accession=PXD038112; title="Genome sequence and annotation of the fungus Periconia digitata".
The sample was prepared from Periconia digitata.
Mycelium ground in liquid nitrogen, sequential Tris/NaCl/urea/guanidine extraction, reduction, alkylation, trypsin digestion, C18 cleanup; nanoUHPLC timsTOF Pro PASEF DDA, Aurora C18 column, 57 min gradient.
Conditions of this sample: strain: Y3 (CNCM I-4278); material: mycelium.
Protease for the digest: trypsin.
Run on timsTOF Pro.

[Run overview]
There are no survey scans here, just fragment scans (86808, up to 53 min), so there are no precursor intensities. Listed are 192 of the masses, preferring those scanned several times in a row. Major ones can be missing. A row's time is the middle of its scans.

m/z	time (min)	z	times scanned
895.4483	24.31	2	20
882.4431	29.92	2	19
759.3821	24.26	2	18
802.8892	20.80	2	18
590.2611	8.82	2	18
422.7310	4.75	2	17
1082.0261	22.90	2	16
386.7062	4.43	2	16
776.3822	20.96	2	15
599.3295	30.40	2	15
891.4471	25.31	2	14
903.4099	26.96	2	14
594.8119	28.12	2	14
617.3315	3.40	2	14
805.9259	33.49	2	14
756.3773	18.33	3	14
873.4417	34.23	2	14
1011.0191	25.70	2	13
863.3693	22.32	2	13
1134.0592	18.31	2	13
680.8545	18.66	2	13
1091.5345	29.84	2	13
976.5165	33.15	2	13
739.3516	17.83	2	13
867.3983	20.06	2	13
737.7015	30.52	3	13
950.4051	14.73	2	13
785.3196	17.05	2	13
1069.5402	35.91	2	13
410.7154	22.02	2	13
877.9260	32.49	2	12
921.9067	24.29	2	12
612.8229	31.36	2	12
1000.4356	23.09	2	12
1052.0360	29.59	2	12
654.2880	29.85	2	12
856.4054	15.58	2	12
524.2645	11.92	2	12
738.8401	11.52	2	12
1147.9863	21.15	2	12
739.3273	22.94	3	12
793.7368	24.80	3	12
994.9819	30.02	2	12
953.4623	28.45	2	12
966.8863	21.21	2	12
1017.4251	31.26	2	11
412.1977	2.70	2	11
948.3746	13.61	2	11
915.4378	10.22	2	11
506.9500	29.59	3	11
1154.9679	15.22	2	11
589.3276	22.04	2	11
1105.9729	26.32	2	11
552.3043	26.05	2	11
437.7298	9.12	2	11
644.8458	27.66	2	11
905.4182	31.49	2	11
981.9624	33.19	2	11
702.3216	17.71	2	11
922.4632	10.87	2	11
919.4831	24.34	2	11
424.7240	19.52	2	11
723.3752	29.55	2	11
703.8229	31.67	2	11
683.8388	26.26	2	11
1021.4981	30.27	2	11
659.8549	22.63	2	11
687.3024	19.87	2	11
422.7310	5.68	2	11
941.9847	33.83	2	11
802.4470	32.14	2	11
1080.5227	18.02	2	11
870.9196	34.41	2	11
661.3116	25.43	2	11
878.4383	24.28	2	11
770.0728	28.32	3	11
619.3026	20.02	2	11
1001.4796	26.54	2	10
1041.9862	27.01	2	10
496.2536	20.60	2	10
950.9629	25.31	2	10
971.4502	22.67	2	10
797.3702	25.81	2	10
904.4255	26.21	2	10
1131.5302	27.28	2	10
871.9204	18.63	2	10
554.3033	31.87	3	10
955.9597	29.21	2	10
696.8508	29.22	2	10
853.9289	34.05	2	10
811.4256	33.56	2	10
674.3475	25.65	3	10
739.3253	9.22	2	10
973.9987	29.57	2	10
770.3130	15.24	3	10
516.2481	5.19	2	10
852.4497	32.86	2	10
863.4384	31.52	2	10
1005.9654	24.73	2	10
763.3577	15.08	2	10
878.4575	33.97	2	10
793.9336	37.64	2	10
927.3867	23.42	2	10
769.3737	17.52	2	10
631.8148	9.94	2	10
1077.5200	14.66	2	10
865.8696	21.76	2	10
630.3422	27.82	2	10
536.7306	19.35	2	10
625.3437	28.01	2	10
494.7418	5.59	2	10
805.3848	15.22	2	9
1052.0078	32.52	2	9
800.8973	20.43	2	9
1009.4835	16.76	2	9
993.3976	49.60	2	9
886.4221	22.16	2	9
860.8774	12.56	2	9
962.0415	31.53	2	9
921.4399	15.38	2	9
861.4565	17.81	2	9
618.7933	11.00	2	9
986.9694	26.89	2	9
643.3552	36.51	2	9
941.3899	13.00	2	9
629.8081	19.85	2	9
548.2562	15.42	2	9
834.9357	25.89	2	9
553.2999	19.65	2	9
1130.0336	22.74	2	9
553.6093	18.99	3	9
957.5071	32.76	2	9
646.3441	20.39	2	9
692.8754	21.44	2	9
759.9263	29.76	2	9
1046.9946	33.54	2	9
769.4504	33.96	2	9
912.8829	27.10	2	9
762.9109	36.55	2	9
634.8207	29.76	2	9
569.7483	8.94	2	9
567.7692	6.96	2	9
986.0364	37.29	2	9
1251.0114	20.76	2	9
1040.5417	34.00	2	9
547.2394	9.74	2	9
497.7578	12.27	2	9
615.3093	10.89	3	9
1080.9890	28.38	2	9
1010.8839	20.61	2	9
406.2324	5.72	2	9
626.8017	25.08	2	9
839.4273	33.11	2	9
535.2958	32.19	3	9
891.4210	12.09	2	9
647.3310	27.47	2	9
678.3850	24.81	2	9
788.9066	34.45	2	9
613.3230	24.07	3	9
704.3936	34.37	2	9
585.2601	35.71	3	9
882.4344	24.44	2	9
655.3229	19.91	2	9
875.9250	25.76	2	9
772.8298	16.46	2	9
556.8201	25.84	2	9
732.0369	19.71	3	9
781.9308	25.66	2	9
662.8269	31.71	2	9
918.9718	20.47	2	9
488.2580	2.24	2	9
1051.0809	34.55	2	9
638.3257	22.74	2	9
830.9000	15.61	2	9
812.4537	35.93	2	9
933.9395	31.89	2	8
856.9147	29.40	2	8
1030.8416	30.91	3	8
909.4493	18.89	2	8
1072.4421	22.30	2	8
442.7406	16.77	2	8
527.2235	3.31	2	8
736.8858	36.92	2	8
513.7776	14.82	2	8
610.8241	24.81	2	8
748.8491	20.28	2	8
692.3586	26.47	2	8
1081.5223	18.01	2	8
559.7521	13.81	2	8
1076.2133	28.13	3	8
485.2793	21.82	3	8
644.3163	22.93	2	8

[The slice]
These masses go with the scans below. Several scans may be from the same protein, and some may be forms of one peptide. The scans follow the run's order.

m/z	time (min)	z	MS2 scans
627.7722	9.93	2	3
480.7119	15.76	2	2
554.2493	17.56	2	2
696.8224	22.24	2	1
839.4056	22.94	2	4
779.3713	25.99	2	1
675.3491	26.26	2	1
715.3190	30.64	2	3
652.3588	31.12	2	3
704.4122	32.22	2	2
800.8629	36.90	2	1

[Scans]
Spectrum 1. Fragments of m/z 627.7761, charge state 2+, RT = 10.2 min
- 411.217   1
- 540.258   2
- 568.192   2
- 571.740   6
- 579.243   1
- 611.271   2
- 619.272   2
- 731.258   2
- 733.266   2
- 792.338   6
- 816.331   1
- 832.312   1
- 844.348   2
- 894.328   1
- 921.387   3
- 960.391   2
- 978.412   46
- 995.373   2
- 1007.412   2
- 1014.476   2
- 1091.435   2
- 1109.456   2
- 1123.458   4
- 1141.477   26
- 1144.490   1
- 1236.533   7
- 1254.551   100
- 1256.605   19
Annotated peaks:
1254.551  p
978.412  y8
1141.477  y9
792.338  y6
1123.458  y9-H2O
921.387  y7
960.391  y8-H2O
619.272  p-NH3++
1007.412  b8
844.348  b7
540.258  y4
411.217  y3
Top candidate: LYGEDHEYTK
Conf.: 99%
Alternatives: none close
Source protein: Leukotriene A(4) hydrolase (PDIGIT_LOCUS10203, A0A9W4UJG7)

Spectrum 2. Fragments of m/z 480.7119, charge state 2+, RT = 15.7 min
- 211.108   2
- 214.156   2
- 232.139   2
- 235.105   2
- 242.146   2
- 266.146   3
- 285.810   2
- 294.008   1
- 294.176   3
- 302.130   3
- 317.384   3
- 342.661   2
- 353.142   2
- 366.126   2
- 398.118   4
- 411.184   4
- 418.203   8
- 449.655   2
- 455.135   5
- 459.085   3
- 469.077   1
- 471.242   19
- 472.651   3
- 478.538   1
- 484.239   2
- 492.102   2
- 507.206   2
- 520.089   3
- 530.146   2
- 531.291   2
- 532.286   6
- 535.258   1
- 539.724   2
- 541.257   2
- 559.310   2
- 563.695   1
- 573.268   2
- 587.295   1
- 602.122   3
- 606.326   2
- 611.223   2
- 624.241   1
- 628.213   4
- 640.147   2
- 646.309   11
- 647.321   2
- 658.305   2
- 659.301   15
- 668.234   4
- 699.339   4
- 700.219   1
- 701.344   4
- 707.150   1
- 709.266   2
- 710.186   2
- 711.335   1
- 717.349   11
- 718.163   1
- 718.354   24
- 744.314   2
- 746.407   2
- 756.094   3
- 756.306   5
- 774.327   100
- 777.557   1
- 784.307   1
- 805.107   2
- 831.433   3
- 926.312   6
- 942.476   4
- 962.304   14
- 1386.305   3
Annotated peaks:
774.327  y6
659.301  y5
756.306  y6-H2O
294.176  y2
302.130  b3
Top candidate: SVDSYDFK
Conf.: 65%
Alternatives: none close
Source protein: Leukotriene A(4) hydrolase (PDIGIT_LOCUS10203, A0A9W4UJG7), if the peptide is right

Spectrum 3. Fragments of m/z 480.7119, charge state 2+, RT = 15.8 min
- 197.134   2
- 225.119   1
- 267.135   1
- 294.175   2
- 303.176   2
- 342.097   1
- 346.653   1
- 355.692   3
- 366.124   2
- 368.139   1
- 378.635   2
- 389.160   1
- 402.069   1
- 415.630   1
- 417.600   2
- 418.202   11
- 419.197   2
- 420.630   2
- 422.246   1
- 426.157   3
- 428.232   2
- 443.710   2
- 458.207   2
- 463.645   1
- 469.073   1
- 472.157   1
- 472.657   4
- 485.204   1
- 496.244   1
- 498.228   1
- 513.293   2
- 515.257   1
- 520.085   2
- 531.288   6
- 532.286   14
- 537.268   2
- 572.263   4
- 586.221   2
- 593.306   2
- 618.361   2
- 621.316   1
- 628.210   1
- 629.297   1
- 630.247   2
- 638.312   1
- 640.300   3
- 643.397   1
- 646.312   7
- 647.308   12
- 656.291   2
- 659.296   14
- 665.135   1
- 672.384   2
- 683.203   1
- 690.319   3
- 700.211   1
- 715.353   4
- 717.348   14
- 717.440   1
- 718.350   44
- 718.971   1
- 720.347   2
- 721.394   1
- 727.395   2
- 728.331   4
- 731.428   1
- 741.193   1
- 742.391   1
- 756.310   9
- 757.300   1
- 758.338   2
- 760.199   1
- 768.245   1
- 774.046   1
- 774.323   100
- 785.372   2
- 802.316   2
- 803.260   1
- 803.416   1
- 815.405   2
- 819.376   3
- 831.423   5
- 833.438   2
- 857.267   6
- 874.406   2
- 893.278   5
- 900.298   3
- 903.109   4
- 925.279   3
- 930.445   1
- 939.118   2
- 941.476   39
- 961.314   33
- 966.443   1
Annotated peaks:
774.323  y6
659.296  y5
756.310  y6-H2O
572.263  y4
389.160  b4
757.300  y6-NH3
Top candidate: SVDSYDFK
Conf.: 80%
Alternatives: none close
Source protein: Leukotriene A(4) hydrolase (PDIGIT_LOCUS10203, A0A9W4UJG7), if the peptide is right
Likely co-fragmented peptide: QLADLDAGR (2+, m/z 479.75): y3 303.176, y4 418.202, y5 531.288, y6 646.312, y7 717.348

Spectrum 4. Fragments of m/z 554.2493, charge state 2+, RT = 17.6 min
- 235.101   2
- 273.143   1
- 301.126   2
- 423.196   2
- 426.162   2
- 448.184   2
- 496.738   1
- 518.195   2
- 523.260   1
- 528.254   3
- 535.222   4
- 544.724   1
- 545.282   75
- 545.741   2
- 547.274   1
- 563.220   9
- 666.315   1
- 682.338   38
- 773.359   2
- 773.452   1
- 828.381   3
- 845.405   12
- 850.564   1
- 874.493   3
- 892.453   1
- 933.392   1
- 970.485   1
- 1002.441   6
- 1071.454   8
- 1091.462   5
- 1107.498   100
Annotated peaks:
1107.498  p
545.282  y4
682.338  y5
845.405  y6
563.220  b4
535.222  a4
828.381  y6-NH3
528.254  y4-NH3
545.741  p-NH3++
773.359  b6
301.126  YH internal
426.162  b3
273.143  y4++
496.738  y7++
933.392  b7
Top candidate: DFYHPIC[+57.0215]R
Conf.: 99%
Alternatives: none close
Source protein: Leukotriene A(4) hydrolase (PDIGIT_LOCUS10203, A0A9W4UJG7)

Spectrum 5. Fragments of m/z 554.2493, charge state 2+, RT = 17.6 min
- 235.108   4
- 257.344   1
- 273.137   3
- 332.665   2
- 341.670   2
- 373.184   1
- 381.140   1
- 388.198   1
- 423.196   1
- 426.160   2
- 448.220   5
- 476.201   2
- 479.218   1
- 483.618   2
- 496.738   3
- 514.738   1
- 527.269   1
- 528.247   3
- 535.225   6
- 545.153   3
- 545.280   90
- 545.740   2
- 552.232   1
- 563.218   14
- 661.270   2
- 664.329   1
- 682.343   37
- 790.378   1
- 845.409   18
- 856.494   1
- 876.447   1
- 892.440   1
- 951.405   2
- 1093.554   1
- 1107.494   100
The same precursor as scan 4 and at about the same time. Recurring here: scan 4's b3, b4, y4, y5, y6 and y7++.
Annotated peaks:
1107.494  p
545.280  y4
682.343  y5
845.409  y6
563.218  b4
535.225  a4
448.220  y3
235.108  a2
496.738  y7++
528.247  y4-NH3
545.740  p-NH3++
426.160  b3
341.670  y5++
423.196  y6++
527.269  y4-H2O
Top candidate: DFYHPIC[+57.0215]R
Conf.: 99%
Alternatives: none close
Source protein: Leukotriene A(4) hydrolase (PDIGIT_LOCUS10203, A0A9W4UJG7)

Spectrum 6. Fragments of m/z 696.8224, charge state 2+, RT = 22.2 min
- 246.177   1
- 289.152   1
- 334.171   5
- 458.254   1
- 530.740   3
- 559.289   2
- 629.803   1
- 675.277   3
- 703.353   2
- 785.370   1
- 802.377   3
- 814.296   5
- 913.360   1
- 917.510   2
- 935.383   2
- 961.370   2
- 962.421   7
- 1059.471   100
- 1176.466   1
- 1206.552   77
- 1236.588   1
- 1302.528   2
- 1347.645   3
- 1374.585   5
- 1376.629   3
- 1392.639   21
Annotated peaks:
1059.471  y9
1206.552  y10
1392.639  p
962.421  y8
334.171  b3
802.377  y7
935.383  b8
785.370  y7-NH3
458.254  y4
246.177  y2
Top candidate: SVFPC[+57.0215]QDTPDVK
Conf.: 90%
Alternatives: none close
Source protein: Leukotriene A(4) hydrolase (PDIGIT_LOCUS10203, A0A9W4UJG7)

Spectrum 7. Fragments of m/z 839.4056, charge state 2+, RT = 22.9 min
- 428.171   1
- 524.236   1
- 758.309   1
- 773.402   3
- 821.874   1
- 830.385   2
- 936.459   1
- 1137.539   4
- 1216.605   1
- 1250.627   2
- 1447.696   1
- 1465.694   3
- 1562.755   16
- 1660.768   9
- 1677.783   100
Annotated peaks:
1677.783  p
1562.755  y13
1137.539  y9
1465.694  y12
773.402  y6
830.385  p-H2O++
1250.627  y10
1447.696  y12-H2O
428.171  b4
936.459  y7
524.236  b5-NH3
Top candidate: DPNTLSNYHNFVTR
Conf.: 90%
Alternatives: none close
Source protein: Leukotriene A(4) hydrolase (PDIGIT_LOCUS10203, A0A9W4UJG7)

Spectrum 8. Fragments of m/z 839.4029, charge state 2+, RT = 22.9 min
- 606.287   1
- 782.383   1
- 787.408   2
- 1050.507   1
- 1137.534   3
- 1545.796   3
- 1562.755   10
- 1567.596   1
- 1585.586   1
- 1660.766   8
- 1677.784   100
Annotated peaks:
1562.755  y13
1137.534  y9
1050.507  y8
Top candidate: DPNTLSNYHNFVTR
Conf.: 60%
Alternatives: none close
Source protein: Leukotriene A(4) hydrolase (PDIGIT_LOCUS10203, A0A9W4UJG7), if the peptide is right

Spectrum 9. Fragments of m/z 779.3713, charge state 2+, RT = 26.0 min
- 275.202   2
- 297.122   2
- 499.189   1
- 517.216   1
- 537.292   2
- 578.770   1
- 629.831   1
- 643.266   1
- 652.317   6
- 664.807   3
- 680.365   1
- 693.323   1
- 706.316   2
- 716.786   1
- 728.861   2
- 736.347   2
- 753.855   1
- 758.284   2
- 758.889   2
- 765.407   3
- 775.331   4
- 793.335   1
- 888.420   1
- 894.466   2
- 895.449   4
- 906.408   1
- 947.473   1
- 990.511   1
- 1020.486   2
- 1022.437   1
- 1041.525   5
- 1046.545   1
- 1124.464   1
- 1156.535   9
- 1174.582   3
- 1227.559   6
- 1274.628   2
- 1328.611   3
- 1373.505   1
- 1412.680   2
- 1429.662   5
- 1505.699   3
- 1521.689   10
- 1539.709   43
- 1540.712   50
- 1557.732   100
Annotated peaks:
1557.732  p
1156.535  y9
1227.559  y10
652.317  y5
1429.662  y12
1041.525  y8
775.331  b7-H2O
664.807  y11++
765.407  y6
1328.611  y11
706.316  b12++
275.202  y2
894.466  y7
537.292  y4
793.335  b7
906.408  b8
578.770  y9++
517.216  b5
888.420  b8-H2O
Top candidate: QTTADFEIDFDKK
Conf.: 90%
Alternatives: none close
Source protein: Leukotriene A(4) hydrolase (PDIGIT_LOCUS10203, A0A9W4UJG7)

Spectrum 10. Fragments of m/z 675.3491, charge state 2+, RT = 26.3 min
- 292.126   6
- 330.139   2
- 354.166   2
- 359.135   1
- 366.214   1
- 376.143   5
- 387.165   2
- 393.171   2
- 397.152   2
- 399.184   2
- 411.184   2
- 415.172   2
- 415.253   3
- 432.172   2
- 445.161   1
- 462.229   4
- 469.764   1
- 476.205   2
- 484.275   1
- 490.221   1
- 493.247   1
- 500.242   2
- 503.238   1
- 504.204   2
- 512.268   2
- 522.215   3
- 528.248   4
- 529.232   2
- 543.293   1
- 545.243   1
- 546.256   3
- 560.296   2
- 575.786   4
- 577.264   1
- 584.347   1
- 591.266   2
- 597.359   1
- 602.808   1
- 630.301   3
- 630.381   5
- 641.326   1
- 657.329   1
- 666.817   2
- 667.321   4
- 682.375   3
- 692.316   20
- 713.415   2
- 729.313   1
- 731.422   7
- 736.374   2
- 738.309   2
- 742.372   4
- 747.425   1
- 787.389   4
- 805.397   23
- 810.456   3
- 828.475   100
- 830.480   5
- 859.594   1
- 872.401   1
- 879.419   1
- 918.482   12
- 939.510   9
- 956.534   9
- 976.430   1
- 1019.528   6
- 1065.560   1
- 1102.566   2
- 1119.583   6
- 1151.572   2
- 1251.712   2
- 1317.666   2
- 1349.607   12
Annotated peaks:
828.475  y8
956.534  y9
939.510  y9-NH3
731.422  y7
292.126  YQ internal
1119.583  y10
630.381  y6
376.143  b3-H2O
810.456  y8-H2O
522.215  b4
393.171  TYQ internal
560.296  y10++
504.204  b4-H2O
512.268  PTAEL internal
713.415  y7-H2O
399.184  PTAE internal
1102.566  y10-NH3
366.214  y7++
490.221  TYQP internal
469.764  y9-H2O++
Top candidate: ETYQPTAELLGK
Conf.: 90%
Alternatives: none close
Source protein: Leukotriene A(4) hydrolase (PDIGIT_LOCUS10203, A0A9W4UJG7)
Likely co-fragmented peptide: EAMTLITEEASR (2+, m/z 675.83): y4 462.229, b5 546.256, y5 591.266, y6 692.316, y7 805.397, y8 918.482, y9 1019.528

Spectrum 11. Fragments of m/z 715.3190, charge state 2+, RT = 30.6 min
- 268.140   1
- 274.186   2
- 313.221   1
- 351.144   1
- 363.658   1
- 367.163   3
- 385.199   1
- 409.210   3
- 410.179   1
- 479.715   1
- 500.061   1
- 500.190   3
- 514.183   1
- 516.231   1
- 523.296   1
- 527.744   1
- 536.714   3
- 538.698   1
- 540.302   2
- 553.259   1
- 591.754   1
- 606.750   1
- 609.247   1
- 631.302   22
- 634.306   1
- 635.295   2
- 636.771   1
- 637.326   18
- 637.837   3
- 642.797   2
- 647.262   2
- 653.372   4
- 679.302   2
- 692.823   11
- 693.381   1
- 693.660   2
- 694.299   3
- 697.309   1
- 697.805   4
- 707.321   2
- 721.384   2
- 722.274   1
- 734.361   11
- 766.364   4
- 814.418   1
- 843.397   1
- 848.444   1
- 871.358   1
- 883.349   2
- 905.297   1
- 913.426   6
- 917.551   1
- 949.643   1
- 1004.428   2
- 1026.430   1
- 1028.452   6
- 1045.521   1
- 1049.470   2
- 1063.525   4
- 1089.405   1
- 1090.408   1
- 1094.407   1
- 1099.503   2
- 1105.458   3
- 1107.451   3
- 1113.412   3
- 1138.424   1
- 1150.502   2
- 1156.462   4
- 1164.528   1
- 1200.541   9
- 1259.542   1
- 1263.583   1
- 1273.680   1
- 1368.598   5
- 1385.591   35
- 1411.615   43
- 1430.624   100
Relative to scan 9, the neutral mass is about 128.10 Da lighter. Shifted by that mass: that scan's y7 to 766.364 (y6 here), y8 to 913.426 (y7 here), y9 to 1028.452 (y8 here).
Annotated peaks:
637.326  y5
1200.541  y10
913.426  y7
1028.452  y8
766.364  y6
500.190  b5-NH3
409.210  y3
647.262  b6-NH3
1099.503  y9
1004.428  b9-NH3
642.797  y11-NH3++
1150.502  b10-H2O
Top candidate: QTTADFEIDFDK
Conf.: 99%
Alternatives: none close
Source protein: Leukotriene A(4) hydrolase (PDIGIT_LOCUS10203, A0A9W4UJG7)

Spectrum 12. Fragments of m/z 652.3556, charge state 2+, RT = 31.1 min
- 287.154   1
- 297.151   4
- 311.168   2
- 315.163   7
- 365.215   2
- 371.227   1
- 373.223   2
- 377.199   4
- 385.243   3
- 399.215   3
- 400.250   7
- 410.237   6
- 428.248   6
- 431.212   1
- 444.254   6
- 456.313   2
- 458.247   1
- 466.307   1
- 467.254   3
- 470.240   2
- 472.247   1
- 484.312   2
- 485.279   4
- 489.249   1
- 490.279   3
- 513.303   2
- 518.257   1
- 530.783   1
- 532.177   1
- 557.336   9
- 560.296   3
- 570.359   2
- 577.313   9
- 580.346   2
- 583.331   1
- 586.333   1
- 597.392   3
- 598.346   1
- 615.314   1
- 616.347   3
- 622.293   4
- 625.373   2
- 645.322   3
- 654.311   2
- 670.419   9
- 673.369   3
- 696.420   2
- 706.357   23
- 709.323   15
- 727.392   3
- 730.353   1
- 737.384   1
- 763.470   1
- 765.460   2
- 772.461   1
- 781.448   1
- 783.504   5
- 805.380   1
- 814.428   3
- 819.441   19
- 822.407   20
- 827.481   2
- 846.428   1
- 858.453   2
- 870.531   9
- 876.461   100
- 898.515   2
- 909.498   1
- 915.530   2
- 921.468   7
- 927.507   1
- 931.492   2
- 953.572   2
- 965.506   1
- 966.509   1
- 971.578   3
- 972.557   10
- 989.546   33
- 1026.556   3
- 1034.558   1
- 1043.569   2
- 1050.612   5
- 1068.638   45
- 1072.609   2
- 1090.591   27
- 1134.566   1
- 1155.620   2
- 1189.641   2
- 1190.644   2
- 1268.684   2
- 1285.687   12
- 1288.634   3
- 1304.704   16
Annotated peaks:
876.461  y8
989.546  y9
1090.591  y10
706.357  y6
819.441  y7
577.313  y5
315.163  b4
400.250  a5
428.248  b5
410.237  b5-H2O
377.199  y3
297.151  b4-H2O
490.279  y4
727.392  b8
467.254  b6-H2O
560.296  y5-NH3
385.243  TLGL internal
814.428  b9
570.359  a7
858.453  y8-H2O
580.346  b7-H2O
371.227  GVTL internal
598.346  b7
909.498  b10-H2O
586.333  y11-H2O++
431.212  ESLT internal
927.507  b10
Top candidate: GGVTLGLESLTEK
Conf.: 99%
Alternatives: none close
Source protein: Leukotriene A(4) hydrolase (PDIGIT_LOCUS10203, A0A9W4UJG7)
Likely co-fragmented peptide: AYPTSLILAPTR (2+, m/z 651.87): y4 444.254, y5 557.336, y6 670.419, y7 783.504, y8 870.531, y9 971.578, y10 1068.638

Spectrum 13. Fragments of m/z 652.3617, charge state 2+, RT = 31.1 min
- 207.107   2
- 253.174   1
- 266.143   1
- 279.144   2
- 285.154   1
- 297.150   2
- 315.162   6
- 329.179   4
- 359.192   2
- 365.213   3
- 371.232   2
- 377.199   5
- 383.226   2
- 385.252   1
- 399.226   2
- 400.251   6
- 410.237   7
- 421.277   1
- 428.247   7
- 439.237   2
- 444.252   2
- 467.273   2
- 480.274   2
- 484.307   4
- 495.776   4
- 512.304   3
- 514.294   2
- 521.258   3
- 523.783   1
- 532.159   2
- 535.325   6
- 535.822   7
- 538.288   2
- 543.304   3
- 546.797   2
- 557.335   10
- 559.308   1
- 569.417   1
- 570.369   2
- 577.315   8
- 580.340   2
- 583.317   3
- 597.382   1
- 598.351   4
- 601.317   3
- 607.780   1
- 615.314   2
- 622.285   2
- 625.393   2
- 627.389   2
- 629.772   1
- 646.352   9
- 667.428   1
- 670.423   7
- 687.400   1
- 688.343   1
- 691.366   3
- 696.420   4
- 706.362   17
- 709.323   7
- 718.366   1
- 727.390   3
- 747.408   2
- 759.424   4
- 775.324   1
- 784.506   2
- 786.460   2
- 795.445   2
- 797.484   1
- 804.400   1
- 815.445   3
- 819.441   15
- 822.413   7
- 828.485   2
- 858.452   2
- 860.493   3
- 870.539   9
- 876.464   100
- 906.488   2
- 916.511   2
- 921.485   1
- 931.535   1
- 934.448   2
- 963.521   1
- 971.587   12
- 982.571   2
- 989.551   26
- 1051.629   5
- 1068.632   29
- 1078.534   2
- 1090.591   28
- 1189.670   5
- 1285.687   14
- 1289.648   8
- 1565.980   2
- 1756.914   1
The same precursor as scan 12 and at about the same time. Shared peaks include scan 12's b8, y3, y5, y6, y7, y8, y9 and y10.
Annotated peaks:
876.464  y8
1090.591  y10
989.551  y9
706.362  y6
819.441  y7
577.315  y5
428.247  b5
410.237  b5-H2O
400.251  a5
315.162  b4
377.199  y3
1189.670  y11
598.351  b7
727.390  b8
858.452  y8-H2O
359.192  y3-H2O
297.150  b4-H2O
580.340  b7-H2O
559.308  y5-H2O
688.343  y6-H2O
Top candidate: GGVTLGLESLTEK
Conf.: 90%
Alternatives: none close
Source protein: Leukotriene A(4) hydrolase (PDIGIT_LOCUS10203, A0A9W4UJG7)
Likely co-fragmented peptide: AYPTSLILAPTR (2+, m/z 651.87): y4 444.252, y5 557.335, y6 670.423, y8 870.539, y9 971.587, y10 1068.632

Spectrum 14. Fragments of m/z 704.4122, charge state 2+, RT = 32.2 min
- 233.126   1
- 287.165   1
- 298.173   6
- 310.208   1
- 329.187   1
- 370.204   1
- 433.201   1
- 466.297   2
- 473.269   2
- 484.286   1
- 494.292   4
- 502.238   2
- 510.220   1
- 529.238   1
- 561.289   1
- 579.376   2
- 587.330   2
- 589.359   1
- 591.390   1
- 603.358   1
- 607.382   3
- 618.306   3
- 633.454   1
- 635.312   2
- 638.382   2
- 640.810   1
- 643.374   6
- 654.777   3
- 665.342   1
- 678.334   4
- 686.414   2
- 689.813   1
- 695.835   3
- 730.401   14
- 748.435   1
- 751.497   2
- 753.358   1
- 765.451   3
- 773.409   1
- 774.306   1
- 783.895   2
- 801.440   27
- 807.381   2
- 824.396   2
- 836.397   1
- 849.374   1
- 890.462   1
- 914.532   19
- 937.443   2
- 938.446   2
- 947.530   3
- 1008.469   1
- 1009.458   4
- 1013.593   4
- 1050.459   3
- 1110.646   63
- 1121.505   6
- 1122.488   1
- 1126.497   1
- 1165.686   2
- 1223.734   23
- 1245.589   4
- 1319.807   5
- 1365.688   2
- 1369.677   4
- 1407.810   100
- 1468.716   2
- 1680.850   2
Annotated peaks:
1407.810  p
1110.646  y12
801.440  y9
1223.734  y13
914.532  y10
730.401  y8
643.374  y7
298.173  b3
1013.593  y11
494.292  b5
607.382  b6
765.451  b8
466.297  a5
473.269  y5
589.359  b6-H2O
310.208  LPV internal
603.358  y13-H2O++
Top candidate: SPLPVLASGLPTGAK
Conf.: 99%
Alternatives: none close
Source protein: Leukotriene A(4) hydrolase (PDIGIT_LOCUS10203, A0A9W4UJG7)

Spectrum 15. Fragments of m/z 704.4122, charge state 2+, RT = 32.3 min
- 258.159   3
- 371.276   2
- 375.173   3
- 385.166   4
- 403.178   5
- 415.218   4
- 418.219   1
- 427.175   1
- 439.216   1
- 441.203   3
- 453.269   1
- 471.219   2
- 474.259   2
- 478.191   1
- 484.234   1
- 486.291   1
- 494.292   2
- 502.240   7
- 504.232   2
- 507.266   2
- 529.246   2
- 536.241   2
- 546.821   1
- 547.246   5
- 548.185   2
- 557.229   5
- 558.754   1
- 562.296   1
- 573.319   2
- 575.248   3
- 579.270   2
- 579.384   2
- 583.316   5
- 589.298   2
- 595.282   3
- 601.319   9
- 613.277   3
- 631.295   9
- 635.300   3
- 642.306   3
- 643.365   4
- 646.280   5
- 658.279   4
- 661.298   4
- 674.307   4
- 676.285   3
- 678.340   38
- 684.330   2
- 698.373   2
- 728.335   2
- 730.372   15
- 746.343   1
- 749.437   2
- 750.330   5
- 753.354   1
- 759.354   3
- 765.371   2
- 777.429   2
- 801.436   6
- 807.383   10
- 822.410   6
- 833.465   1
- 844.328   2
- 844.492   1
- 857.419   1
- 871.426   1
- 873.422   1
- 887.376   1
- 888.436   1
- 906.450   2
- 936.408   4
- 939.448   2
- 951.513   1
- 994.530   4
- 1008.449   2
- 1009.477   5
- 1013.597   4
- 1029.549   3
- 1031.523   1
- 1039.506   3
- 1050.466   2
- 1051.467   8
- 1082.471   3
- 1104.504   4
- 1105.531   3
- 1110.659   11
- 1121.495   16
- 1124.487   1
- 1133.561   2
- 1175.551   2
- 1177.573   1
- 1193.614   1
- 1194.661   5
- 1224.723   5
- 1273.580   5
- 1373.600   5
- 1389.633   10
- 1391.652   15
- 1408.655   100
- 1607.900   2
Same precursor as scan 14 and at about the same time. The peaks in common include that scan's b5, y7, y9, y11 and y12.
Annotated peaks:
1110.659  y12
801.436  y9
643.365  y7
1013.597  y11
494.292  b5
546.821  y12-H2O++
Top candidate: SPLPVLASGLPTGAK
Conf.: 90%
Alternatives: none close
Source protein: Leukotriene A(4) hydrolase (PDIGIT_LOCUS10203, A0A9W4UJG7)

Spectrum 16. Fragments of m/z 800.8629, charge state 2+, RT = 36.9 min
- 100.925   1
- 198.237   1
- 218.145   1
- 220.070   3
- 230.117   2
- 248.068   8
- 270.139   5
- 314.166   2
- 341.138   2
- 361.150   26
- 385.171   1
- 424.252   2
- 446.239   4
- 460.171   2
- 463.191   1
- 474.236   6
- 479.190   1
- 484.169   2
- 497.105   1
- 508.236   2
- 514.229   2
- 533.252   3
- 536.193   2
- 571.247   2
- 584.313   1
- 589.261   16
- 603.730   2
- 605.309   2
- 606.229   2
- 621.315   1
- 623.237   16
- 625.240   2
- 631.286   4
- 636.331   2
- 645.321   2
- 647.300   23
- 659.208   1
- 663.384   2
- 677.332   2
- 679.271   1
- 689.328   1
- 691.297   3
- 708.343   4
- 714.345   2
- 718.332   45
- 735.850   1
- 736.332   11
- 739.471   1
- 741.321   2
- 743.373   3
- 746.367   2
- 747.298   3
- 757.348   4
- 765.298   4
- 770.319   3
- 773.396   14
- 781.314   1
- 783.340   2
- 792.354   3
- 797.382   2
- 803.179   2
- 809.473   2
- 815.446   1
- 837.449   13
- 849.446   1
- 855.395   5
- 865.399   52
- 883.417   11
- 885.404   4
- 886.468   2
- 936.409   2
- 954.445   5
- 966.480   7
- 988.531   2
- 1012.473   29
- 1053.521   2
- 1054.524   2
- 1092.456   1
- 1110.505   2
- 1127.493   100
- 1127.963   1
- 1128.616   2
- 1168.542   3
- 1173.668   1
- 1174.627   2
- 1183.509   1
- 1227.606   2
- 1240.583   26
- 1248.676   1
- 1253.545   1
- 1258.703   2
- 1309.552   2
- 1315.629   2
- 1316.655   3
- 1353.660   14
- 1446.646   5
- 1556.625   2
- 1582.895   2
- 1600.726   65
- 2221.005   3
Annotated peaks:
1127.493  y10
1600.726  p
865.399  y8
718.332  y7
1012.473  y9
1240.583  y11
361.150  b3
647.300  y6
589.261  b5
1353.660  y12
736.332  b6
248.068  b2
474.236  b4
954.445  b8
446.239  a4
757.348  y13++
220.070  a2
533.252  y5
792.354  p-NH3++
571.247  b5-H2O
936.409  b8-H2O
677.332  y12++
1183.509  b10
218.145  y2
Top candidate: SC[+57.0215]LIDFFANDAEAK
Conf.: 99%
Alternatives: none close
Source protein: Leukotriene A(4) hydrolase (PDIGIT_LOCUS10203, A0A9W4UJG7)

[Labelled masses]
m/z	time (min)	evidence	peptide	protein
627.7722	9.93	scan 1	LYGEDHEYTK	Leukotriene A(4) hydrolase (A0A9W4UJG7)
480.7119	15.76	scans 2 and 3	SVDSYDFK (uncertain)	Leukotriene A(4) hydrolase (A0A9W4UJG7), if the peptide is right
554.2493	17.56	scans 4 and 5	DFYHPIC[+57.0215]R	Leukotriene A(4) hydrolase (A0A9W4UJG7)
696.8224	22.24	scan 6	SVFPC[+57.0215]QDTPDVK	Leukotriene A(4) hydrolase (A0A9W4UJG7)
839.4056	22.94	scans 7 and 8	DPNTLSNYHNFVTR	Leukotriene A(4) hydrolase (A0A9W4UJG7)
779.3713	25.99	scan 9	QTTADFEIDFDKK	Leukotriene A(4) hydrolase (A0A9W4UJG7)
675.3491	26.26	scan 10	ETYQPTAELLGK	Leukotriene A(4) hydrolase (A0A9W4UJG7)
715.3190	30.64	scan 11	QTTADFEIDFDK	Leukotriene A(4) hydrolase (A0A9W4UJG7)
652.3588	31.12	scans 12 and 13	GGVTLGLESLTEK	Leukotriene A(4) hydrolase (A0A9W4UJG7)
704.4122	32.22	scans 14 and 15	SPLPVLASGLPTGAK	Leukotriene A(4) hydrolase (A0A9W4UJG7)
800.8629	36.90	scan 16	SC[+57.0215]LIDFFANDAEAK	Leukotriene A(4) hydrolase (A0A9W4UJG7)

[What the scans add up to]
- Scans 1, 4, 5, 6, 7, 9, 10, 11, 12, 13, 14, 15 and 16: 10 peptides of Leukotriene A(4) hydrolase (PDIGIT_LOCUS10203, A0A9W4UJG7). These scans cover residues 118-144, 148-160, 255-266, 275-289, 472-481, 542-555, 673-684 and 715-722 of its 733 residues. Scans 2, 3 and 8 may belong here too.